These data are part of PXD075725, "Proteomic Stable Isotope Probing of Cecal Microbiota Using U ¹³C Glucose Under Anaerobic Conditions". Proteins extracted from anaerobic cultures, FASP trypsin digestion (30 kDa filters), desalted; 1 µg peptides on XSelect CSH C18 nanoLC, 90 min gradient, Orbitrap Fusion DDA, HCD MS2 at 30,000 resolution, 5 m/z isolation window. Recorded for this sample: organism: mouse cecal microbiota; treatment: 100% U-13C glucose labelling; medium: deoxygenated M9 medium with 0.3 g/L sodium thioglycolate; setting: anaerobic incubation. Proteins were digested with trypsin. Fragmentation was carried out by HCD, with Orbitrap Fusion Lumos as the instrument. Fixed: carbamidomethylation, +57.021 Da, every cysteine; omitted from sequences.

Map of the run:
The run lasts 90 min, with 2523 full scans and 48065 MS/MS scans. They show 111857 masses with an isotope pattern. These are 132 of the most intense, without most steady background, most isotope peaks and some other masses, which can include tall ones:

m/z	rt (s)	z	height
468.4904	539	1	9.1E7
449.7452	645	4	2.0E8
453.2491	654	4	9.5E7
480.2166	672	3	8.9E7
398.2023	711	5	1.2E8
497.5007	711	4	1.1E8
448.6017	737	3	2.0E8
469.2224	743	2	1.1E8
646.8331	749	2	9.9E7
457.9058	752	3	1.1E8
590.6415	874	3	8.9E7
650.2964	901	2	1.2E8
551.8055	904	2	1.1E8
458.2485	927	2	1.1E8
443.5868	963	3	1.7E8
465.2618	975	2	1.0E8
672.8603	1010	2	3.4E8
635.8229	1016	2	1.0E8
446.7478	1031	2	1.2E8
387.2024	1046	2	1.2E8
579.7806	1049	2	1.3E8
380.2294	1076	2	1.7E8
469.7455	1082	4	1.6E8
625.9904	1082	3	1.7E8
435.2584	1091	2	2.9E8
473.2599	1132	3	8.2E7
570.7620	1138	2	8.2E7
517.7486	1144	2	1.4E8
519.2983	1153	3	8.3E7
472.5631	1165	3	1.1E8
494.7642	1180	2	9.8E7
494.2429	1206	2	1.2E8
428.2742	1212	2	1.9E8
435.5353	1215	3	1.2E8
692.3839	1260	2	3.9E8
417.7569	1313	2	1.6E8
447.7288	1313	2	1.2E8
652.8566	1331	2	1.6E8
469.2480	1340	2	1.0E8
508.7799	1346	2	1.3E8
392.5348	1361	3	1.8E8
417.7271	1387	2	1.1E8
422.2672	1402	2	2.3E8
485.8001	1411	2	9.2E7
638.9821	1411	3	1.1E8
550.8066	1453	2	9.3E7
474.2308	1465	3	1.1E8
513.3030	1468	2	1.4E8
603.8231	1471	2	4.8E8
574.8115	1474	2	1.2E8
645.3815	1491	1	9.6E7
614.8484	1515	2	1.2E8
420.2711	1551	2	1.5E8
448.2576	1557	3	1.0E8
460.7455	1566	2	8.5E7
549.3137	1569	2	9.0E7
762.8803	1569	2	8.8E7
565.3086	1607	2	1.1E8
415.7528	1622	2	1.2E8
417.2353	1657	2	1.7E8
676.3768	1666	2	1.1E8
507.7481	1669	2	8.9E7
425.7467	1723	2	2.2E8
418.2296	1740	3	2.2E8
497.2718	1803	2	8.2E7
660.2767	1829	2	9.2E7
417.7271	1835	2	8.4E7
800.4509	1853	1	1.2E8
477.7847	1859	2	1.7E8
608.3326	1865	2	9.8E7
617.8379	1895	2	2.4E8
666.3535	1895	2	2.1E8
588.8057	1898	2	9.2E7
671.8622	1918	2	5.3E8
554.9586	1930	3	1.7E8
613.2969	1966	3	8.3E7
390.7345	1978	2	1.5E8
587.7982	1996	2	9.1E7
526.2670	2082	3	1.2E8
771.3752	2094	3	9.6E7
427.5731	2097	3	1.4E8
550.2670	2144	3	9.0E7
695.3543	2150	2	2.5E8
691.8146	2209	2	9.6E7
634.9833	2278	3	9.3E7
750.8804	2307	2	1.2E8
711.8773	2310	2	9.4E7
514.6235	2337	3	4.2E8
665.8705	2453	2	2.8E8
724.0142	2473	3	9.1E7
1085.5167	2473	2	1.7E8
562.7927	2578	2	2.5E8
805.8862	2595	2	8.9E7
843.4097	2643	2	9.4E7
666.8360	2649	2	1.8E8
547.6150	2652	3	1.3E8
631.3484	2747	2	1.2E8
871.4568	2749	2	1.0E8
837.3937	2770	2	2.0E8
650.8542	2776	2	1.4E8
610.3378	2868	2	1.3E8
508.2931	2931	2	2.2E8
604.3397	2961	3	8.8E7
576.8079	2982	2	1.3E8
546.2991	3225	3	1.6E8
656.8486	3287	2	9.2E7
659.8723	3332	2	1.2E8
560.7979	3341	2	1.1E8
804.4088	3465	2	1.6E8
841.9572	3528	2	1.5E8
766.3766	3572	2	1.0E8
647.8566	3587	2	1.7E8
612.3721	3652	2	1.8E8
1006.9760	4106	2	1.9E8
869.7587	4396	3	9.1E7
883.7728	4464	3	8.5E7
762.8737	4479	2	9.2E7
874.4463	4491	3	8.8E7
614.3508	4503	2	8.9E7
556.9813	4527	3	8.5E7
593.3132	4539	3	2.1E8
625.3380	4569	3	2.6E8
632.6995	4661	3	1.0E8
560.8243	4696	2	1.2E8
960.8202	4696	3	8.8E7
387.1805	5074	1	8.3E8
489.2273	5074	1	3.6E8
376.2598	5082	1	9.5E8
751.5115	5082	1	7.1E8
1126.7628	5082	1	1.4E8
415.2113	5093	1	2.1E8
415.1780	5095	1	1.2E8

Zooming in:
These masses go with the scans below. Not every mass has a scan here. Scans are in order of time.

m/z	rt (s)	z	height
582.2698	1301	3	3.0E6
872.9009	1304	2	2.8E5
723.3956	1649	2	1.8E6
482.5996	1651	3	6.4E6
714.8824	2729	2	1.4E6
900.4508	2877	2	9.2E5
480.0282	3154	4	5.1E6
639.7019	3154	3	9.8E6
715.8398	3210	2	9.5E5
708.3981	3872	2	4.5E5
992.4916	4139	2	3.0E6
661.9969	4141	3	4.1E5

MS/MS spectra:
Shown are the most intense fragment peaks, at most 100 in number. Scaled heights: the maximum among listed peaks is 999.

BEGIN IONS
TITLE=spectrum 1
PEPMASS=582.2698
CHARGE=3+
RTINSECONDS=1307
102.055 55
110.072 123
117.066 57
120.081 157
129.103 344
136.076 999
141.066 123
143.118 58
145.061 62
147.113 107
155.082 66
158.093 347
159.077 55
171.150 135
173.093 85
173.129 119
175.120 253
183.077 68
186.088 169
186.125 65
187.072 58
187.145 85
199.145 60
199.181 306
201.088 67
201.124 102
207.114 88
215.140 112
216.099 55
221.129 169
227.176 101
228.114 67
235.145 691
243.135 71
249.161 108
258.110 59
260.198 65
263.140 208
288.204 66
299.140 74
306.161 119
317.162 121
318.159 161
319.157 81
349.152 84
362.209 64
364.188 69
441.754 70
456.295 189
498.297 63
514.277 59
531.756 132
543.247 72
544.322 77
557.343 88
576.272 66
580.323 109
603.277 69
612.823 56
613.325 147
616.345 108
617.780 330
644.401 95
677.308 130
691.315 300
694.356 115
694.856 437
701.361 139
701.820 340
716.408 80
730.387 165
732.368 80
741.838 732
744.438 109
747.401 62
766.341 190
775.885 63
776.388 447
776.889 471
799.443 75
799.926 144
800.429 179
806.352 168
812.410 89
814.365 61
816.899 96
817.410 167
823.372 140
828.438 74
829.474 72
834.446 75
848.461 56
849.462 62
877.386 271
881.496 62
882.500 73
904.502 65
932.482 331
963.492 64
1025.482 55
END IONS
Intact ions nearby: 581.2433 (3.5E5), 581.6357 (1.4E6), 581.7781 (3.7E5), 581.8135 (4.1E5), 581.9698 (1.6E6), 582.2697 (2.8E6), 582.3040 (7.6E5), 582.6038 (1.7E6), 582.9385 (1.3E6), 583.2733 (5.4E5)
Suggested sequence: VYTFGDGKAEGNAEMR
Match confidence: very strong
Close rivals: none
Fragment ions:
175.120,y1
306.161,y2
677.308,y6
806.352,y7
877.386,y8
531.756,y10^2
617.780,y12^2
691.315,y13^2
741.838,y14^2
823.372,y15^2
263.140,b2
364.188,b3
158.093,y1-NH3
814.365,y15-H2O^2
235.145,a2
576.272,p-H2O^3
258.110,AEG internal
102.055,E immonium
120.081,F immonium
136.076,Y immonium
Likely interfering peptide: SGGGVRPGFEGGQTPLAR, 3+, precursor 581.64. Ions: b2 145.061, y4 456.295, b6 514.277, y5 557.343, y8 799.443

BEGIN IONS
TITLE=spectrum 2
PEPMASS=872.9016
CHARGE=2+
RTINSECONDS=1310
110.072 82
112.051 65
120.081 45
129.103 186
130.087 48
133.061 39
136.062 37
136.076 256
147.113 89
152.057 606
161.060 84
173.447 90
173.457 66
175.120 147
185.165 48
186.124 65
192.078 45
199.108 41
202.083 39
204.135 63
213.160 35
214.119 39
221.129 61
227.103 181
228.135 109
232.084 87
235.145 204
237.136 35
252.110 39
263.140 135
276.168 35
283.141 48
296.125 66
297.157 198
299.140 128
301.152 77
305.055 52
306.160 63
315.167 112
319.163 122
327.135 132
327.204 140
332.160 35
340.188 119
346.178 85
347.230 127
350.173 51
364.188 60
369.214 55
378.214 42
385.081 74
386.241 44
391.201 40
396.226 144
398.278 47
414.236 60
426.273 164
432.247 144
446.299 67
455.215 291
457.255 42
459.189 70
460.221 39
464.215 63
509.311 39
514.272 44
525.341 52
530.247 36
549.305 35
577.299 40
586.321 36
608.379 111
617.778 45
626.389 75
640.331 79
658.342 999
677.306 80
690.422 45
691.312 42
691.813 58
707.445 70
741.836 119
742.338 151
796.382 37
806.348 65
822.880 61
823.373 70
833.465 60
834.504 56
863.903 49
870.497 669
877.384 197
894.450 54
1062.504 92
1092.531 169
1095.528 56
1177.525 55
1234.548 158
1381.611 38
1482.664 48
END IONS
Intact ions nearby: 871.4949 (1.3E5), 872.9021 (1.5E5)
Same neutral mass as scan 1, in a different charge state and at about the same time. The peaks in common include that scan's y2, y6, y7, y8, y12^2, y13^2, y14^2 and y15^2.
Suggested sequence: VYTFGDGKAEGNAEMR
Match confidence: very strong
Close rivals: none
Fragment ions:
175.120,y1
306.160,y2
677.306,y6
806.348,y7
877.384,y8
1062.504,y10
1177.525,y11
1234.548,y12
617.778,y12^2
1381.611,y13
691.312,y13^2
1482.664,y14
741.836,y14^2
823.373,y15^2
263.140,b2
364.188,b3
346.178,b3-H2O
235.145,a2
863.903,p-H2O^2
301.152,DGK internal
120.081,F immonium
136.076,Y immonium
691.813,y13^2 iso1
742.338,y14^2 iso1

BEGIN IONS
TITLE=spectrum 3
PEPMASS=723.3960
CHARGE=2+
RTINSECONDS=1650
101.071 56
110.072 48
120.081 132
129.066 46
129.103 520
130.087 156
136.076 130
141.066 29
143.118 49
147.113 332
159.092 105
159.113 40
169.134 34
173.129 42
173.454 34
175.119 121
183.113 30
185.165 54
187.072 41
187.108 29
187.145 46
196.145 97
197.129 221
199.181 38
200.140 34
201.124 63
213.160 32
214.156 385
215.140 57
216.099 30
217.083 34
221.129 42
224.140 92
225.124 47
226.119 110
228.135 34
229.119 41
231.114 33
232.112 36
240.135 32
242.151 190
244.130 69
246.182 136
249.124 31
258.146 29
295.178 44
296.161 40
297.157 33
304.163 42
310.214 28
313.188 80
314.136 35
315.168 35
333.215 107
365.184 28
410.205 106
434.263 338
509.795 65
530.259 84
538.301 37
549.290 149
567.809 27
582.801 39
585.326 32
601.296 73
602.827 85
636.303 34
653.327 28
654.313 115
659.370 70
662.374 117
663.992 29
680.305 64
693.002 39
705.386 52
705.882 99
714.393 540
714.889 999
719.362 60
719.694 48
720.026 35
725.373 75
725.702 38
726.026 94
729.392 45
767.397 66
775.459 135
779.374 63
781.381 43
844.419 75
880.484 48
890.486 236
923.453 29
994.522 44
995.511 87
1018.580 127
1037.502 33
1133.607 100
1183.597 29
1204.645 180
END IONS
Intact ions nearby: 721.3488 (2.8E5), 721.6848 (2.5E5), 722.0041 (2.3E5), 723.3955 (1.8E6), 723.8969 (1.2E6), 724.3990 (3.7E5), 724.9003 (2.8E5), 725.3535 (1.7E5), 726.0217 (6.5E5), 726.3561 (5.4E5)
Suggested sequence: QLADKDLIDTSVK
Match confidence: very strong
Close rivals: none
Fragment ions:
147.113,y1
246.182,y2
333.215,y3
434.263,y4
549.290,y5
662.374,y6
775.459,y7
890.486,y8
1018.580,y9
509.795,y9^2
1133.607,y10
1204.645,y11
602.827,y11^2
659.370,y12^2
242.151,b2
313.188,b3
129.103,y1-H2O
130.087,y1-NH3
224.140,b2-H2O
225.124,b2-NH3
295.178,b3-H2O
296.161,b3-NH3
410.205,b4-H2O
538.301,b5-H2O
653.327,b6-H2O
654.313,b6-NH3
767.397,b7-NH3
880.484,b8-NH3
994.522,b9-H2O
995.511,b9-NH3
1183.597,b11-NH3
101.071,a1
214.156,a2
714.393,p-H2O^2
714.889,p-NH3^2
159.113,SV-CO internal
187.072,AD internal
187.108,SV internal
201.124,DL-CO internal
217.083,DT internal
229.119,DL internal
244.130,DK internal
315.168,ADK internal

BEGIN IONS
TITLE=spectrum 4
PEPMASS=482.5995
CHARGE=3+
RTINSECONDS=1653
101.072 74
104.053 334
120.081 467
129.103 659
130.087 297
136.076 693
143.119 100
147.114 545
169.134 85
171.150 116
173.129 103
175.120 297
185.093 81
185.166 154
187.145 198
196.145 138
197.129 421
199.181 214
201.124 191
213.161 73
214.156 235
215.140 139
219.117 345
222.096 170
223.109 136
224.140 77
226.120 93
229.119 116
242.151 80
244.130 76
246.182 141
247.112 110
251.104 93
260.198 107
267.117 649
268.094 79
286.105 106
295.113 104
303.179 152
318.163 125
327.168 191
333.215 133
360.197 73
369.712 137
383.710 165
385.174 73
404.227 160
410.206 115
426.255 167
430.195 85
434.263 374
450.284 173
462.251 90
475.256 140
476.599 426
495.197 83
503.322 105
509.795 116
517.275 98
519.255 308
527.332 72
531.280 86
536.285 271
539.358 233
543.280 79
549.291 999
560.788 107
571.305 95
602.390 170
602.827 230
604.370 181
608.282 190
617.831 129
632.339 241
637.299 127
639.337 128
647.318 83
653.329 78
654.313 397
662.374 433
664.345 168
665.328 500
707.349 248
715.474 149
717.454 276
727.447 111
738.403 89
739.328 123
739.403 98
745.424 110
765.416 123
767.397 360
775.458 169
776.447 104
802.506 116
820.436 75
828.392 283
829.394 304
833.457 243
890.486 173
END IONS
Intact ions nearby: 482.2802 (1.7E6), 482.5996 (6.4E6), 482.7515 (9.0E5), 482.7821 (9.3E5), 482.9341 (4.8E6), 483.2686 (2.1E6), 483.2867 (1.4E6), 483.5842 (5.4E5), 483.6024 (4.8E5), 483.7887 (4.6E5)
The same neutral mass as scan 3, in a different charge state and at about the same time. The peaks in common include scan 3's y3, y4, y5, y6, y7, y8, y9^2 and y11^2.
Suggested sequence: QLADKDLIDTSVK
Match confidence: very strong
Close rivals: none
Fragment ions:
147.114,y1
246.182,y2
333.215,y3
434.263,y4
549.291,y5
662.374,y6
775.458,y7
890.486,y8
509.795,y9^2
602.827,y11^2
242.151,b2
129.103,y1-H2O
130.087,y1-NH3
531.280,y5-H2O
224.140,b2-H2O
410.206,b4-H2O
653.329,b6-H2O
654.313,b6-NH3
327.168,b6-H2O^2
767.397,b7-NH3
383.710,b7-H2O^2
101.072,a1
214.156,a2
476.599,p-H2O^3
430.195,ADKD internal

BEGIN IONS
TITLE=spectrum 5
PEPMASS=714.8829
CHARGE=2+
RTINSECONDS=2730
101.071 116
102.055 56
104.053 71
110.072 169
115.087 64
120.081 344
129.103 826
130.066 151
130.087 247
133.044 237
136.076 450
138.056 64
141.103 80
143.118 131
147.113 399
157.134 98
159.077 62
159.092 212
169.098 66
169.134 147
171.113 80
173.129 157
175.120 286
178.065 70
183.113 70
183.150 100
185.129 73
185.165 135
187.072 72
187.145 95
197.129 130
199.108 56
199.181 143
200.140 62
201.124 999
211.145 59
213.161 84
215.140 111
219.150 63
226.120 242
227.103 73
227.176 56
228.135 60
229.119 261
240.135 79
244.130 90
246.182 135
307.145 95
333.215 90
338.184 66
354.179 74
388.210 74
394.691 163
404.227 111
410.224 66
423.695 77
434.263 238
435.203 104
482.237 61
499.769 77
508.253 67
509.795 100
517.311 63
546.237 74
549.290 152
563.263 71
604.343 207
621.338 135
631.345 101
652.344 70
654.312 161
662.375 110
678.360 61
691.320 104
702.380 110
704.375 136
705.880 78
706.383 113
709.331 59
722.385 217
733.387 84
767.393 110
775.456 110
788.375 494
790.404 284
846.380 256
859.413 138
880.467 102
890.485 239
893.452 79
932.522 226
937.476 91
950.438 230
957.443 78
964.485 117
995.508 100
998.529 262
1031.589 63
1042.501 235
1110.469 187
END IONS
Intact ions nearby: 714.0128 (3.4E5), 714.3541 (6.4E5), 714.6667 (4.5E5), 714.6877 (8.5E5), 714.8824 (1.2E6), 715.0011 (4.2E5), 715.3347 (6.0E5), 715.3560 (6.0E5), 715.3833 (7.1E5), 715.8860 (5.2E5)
Against scan 4, this peptide measures about 17.03 Da lighter. Recurring here: that scan's y2, y3, y4, y5, y6, y7, y8 and y9^2.
Suggested sequence: (-17.03)-QLADKDLIDTSVK
Match confidence: very strong
Close rivals: none
Fragment ions:
147.113,y1
246.182,y2
333.215,y3
434.263,y4
549.290,y5
662.375,y6
775.456,y7
890.485,y8
509.795,y9^2
654.312,b6
767.393,b7
995.508,b9
129.103,y1-H2O
130.087,y1-NH3
197.129,a2
705.880,p-H2O^2
101.071,Q immonium
706.383,p-H2O^2 iso1
Likely interfering peptide: DISGLTHGVGWCAPQQGACK, 3+, precursor 714.67. Ions: b2 229.119, y2 307.145, y4 435.203, y5 563.263, y6 691.320, y7 788.375, y8 859.413, b10 937.476

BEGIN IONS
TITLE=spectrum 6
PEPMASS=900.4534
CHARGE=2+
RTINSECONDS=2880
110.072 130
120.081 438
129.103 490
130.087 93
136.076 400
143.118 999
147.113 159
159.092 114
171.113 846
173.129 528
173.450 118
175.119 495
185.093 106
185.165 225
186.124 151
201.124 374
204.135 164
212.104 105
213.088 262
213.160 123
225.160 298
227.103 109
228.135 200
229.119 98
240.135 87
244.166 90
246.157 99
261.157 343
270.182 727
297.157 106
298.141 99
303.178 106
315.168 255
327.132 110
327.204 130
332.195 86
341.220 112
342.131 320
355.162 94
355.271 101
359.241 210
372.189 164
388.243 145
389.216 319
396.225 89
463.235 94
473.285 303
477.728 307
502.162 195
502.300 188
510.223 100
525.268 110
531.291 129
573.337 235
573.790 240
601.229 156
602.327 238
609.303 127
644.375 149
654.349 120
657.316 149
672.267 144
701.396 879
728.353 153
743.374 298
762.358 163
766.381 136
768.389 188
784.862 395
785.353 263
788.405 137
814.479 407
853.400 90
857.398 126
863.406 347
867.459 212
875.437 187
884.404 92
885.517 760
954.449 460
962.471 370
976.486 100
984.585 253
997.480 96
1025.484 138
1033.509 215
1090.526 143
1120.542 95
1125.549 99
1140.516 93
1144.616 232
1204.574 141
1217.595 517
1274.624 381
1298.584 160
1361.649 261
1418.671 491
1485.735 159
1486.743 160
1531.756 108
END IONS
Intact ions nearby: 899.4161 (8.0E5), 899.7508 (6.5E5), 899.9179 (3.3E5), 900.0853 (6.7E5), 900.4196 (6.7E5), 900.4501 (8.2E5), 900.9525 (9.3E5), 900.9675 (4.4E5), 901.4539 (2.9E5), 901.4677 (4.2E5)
Suggested sequence: SLNPDECVAIGAAIQGGK
Match confidence: very strong
Close rivals: none
Fragment ions:
147.113,y1
204.135,y2
261.157,y3
389.216,y4
502.300,y5
573.337,y6
644.375,y7
701.396,y8
814.479,y9
885.517,y10
984.585,y11
1144.616,y12
1485.735,y15
743.374,y15^2
201.124,b2
315.168,b3
129.103,y1-H2O
130.087,y1-NH3
186.124,y2-H2O
372.189,y4-NH3
297.157,b3-H2O
298.141,b3-NH3
510.223,b5-NH3
173.129,a2
327.132,NPD internal
341.220,VAIG internal
342.131,PDE internal
502.162,PDEC internal
601.229,PDECV internal
672.267,PDECVA internal
1486.743,y15 iso1

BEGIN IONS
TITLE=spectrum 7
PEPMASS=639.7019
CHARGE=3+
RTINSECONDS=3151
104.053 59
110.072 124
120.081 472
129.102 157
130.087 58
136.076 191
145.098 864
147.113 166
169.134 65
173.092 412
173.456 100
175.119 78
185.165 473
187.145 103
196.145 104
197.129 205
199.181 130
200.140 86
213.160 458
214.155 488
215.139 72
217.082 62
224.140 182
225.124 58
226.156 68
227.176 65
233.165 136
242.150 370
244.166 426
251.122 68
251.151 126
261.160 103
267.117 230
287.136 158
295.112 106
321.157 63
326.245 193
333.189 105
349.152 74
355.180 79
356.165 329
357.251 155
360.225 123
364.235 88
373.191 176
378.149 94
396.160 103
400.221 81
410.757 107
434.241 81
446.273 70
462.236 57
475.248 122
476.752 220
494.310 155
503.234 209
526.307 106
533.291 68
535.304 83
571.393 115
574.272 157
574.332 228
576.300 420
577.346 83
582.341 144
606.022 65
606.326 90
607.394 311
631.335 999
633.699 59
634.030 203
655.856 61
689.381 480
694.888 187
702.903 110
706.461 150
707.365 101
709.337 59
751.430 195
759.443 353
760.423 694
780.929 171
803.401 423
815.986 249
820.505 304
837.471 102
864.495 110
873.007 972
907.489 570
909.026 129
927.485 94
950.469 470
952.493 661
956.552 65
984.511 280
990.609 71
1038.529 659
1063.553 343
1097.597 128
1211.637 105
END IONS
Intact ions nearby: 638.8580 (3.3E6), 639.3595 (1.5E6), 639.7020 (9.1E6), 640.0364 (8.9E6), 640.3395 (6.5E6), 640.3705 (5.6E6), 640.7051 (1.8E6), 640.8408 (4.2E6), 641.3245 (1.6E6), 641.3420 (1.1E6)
Suggested sequence: TANLLREEGLNVIHLPK
Match confidence: very strong
Close rivals: none
Fragment ions:
147.113,y1
244.166,y2
357.251,y3
494.310,y4
607.394,y5
706.461,y6
820.505,y7
410.757,y7^2
990.609,y9
702.903,y12^2
759.443,y13^2
815.986,y14^2
873.007,y15^2
582.341,y15^3
606.022,y16^3
173.092,b2
287.136,b3
400.221,b4
927.485,b8
984.511,b9
1097.597,b10
1211.637,b11
606.326,b11^2
655.856,b12^2
780.929,b14^2
837.471,b15^2
129.102,y1-H2O
130.087,y1-NH3
226.156,y2-H2O
864.495,y15-NH3^2
145.098,a2
633.699,p-H2O^3
634.030,p-NH3^3
364.235,IHL internal
110.072,H immonium
Likely interfering peptide: VLLFNDGAITGR, 2+, precursor 638.36. Ions: y1 175.119, b2 213.160, b3 326.245, y3 333.189, y4 446.273, y6 574.332, y8 803.401, y9 950.469, y10 1063.553

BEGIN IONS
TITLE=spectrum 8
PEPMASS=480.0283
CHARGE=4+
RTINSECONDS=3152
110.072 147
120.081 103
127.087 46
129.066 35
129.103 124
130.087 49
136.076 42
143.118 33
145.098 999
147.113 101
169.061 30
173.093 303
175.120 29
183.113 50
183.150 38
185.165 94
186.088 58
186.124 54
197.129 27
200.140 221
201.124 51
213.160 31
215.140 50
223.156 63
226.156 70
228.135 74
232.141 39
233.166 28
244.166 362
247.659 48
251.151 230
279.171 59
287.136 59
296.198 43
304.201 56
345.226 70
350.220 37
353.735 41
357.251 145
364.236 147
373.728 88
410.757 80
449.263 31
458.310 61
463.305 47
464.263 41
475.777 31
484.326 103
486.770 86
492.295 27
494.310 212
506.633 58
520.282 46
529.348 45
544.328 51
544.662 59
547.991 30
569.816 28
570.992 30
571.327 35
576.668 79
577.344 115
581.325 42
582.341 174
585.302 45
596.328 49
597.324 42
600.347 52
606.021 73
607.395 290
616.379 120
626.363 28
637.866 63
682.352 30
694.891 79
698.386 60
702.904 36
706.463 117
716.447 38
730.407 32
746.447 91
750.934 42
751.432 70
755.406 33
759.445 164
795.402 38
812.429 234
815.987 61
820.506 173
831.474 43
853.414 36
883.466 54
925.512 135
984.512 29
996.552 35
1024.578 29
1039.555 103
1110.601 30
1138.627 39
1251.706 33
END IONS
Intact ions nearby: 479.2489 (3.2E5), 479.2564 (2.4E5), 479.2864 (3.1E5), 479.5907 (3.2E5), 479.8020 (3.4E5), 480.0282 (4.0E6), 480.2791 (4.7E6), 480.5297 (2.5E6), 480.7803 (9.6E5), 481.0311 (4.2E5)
Same neutral mass as scan 7, in a different charge state and at about the same time. Recurring here: that scan's y6, y7, y7^2, y12^2, y13^2, y14^2, y15^3 and y16^3.
Suggested sequence: TANLLREEGLNVIHLPK
Match confidence: very strong
Close rivals: none
Fragment ions:
147.113,y1
244.166,y2
357.251,y3
494.310,y4
247.659,y4^2
607.395,y5
304.201,y5^2
706.463,y6
353.735,y6^2
820.506,y7
410.757,y7^2
702.904,y12^2
759.445,y13^2
506.633,y13^3
815.987,y14^2
544.328,y14^3
582.341,y15^3
606.021,y16^3
173.093,b2
287.136,b3
984.512,b9
129.103,y1-H2O
130.087,y1-NH3
226.156,y2-H2O
345.226,y6-NH3^2
750.934,y13-NH3^2
597.324,b11-H2O^2
145.098,a2
475.777,p-NH3^4
185.165,VI-CO internal
186.088,AN internal
200.140,NL-CO internal
213.160,VI internal
223.156,IH-CO internal
228.135,NL internal
251.151,IH internal
350.220,VIH internal
364.236,IHL internal
463.305,VIHL internal
464.263,NVIH internal
110.072,H immonium
544.662,y14^3 iso1
751.432,y13-NH3^2 iso1

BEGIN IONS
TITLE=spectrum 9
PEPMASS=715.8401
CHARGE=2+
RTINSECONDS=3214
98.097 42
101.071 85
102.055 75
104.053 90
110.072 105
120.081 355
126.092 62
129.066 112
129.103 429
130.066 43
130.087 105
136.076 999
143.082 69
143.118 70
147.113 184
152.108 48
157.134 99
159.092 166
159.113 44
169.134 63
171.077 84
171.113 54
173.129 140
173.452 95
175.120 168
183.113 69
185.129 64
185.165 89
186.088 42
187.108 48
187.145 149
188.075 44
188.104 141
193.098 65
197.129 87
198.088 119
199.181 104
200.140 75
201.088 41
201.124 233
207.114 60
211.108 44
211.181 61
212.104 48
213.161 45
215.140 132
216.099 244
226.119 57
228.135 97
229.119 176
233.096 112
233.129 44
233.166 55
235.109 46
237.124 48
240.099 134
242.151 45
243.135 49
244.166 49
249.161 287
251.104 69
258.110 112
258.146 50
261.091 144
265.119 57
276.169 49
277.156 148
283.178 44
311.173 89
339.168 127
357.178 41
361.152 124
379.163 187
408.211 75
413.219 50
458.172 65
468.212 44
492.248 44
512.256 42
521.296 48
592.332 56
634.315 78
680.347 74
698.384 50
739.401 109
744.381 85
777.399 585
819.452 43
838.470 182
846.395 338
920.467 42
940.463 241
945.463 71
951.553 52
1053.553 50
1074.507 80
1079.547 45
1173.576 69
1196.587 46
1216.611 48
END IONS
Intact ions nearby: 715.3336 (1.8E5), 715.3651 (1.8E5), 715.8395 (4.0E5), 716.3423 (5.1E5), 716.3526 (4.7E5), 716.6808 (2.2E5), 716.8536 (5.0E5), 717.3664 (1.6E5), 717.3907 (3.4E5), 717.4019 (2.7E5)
Suggested sequence: EQVEVPDCWLR
Match confidence: strong
Close rivals: none
Fragment ions:
175.120,y1
634.315,y4
846.395,y6
945.463,y7
1074.507,y8
1173.576,y9
258.110,b2
357.178,b3
240.099,b2-H2O
339.168,b3-H2O
468.212,b4-H2O
102.055,a1
101.071,Q immonium
159.092,W immonium

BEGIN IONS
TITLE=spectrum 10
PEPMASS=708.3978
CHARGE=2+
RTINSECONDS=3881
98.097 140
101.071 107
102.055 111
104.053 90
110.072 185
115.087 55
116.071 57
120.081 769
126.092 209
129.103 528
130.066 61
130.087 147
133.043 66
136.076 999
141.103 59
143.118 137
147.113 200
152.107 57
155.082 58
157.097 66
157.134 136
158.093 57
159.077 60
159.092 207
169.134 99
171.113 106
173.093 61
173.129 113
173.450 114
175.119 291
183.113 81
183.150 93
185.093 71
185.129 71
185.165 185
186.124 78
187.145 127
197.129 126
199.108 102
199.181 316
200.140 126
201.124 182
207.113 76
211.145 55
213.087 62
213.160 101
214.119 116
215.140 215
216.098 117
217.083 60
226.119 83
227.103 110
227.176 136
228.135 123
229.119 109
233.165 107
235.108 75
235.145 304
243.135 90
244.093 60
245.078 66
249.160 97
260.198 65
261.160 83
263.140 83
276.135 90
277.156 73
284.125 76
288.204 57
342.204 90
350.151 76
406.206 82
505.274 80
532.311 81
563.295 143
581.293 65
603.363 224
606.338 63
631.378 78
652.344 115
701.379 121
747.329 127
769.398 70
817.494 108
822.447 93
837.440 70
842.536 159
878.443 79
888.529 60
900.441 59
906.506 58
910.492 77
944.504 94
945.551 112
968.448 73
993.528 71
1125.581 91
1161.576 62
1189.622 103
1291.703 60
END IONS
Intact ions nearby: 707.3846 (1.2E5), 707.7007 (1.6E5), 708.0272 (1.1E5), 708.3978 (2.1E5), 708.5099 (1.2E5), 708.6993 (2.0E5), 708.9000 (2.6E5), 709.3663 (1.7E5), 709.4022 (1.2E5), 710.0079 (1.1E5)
Suggested sequence: LLDEGATIPFIAR
Match confidence: very strong
Close rivals: none
Fragment ions:
175.119,y1
603.363,y5
817.494,y7
888.529,y8
945.551,y9
1189.622,y11
227.176,b2
342.204,b3
910.492,b9
158.093,y1-NH3
581.293,b6-H2O
199.181,a2
102.055,E immonium
120.081,F immonium

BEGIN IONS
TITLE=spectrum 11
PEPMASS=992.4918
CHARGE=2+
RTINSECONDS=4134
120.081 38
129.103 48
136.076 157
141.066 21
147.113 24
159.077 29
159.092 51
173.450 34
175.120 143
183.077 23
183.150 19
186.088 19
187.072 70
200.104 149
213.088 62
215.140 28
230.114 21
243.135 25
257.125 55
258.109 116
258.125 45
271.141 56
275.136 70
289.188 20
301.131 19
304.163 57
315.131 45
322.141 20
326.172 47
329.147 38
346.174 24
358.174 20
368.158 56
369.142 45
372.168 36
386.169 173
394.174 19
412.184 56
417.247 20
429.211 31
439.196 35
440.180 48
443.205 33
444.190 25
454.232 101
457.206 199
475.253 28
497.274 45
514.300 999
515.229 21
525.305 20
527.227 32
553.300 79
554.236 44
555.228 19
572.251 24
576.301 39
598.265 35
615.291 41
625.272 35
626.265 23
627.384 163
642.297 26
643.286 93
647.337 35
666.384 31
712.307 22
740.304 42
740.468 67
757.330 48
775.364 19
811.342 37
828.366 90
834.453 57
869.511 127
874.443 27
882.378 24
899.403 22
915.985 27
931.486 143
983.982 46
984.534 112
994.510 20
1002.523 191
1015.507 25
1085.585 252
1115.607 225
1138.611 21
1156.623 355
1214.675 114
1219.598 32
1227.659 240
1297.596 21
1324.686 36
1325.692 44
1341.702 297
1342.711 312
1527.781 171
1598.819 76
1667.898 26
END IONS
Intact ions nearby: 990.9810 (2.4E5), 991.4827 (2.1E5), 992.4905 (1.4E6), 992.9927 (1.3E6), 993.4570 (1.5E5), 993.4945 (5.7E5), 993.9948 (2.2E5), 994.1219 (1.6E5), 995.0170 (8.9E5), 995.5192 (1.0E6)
Suggested sequence: ADAQAWNAATDELLPIER
Match confidence: very strong
Close rivals: none
Fragment ions:
175.120,y1
304.163,y2
417.247,y3
514.300,y4
627.384,y5
740.468,y6
869.511,y7
984.534,y8
1085.585,y9
1156.623,y10
1227.659,y11
1341.702,y12
1527.781,y13
1598.819,y14
187.072,b2
258.109,b3
386.169,b4
457.206,b5
643.286,b6
757.330,b7
828.366,b8
899.403,b9
497.274,y4-NH3
1138.611,y10-H2O
1324.686,y12-NH3
368.158,b4-H2O
369.142,b4-NH3
439.196,b5-H2O
440.180,b5-NH3
625.272,b6-H2O
626.265,b6-NH3
740.304,b7-NH3
811.342,b8-NH3
882.378,b9-NH3
159.077,a2
230.114,a3
358.174,a4
429.211,a5
615.291,a6
983.982,p-NH3^2
186.088,NA internal
200.104,AQ internal
215.140,EL-CO internal
243.135,EL internal
257.125,NAA internal
258.125,AW internal
271.141,AQA internal
301.131,WN internal
315.131,DAQ internal
372.168,AWN internal
443.205,AWNA internal
159.092,W immonium
1325.692,y12-NH3 iso1
1342.711,y12 iso1

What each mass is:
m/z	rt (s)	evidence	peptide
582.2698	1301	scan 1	VYTFGDGKAEGNAEMR
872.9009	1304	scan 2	VYTFGDGKAEGNAEMR
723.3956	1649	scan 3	QLADKDLIDTSVK
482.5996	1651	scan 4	QLADKDLIDTSVK
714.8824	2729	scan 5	(-17.03)-QLADKDLIDTSVK
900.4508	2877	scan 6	SLNPDECVAIGAAIQGGK
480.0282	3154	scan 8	TANLLREEGLNVIHLPK
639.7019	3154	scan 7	TANLLREEGLNVIHLPK
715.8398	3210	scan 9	EQVEVPDCWLR
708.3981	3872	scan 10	LLDEGATIPFIAR
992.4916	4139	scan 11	ADAQAWNAATDELLPIER
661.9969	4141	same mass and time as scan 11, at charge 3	ADAQAWNAATDELLPIER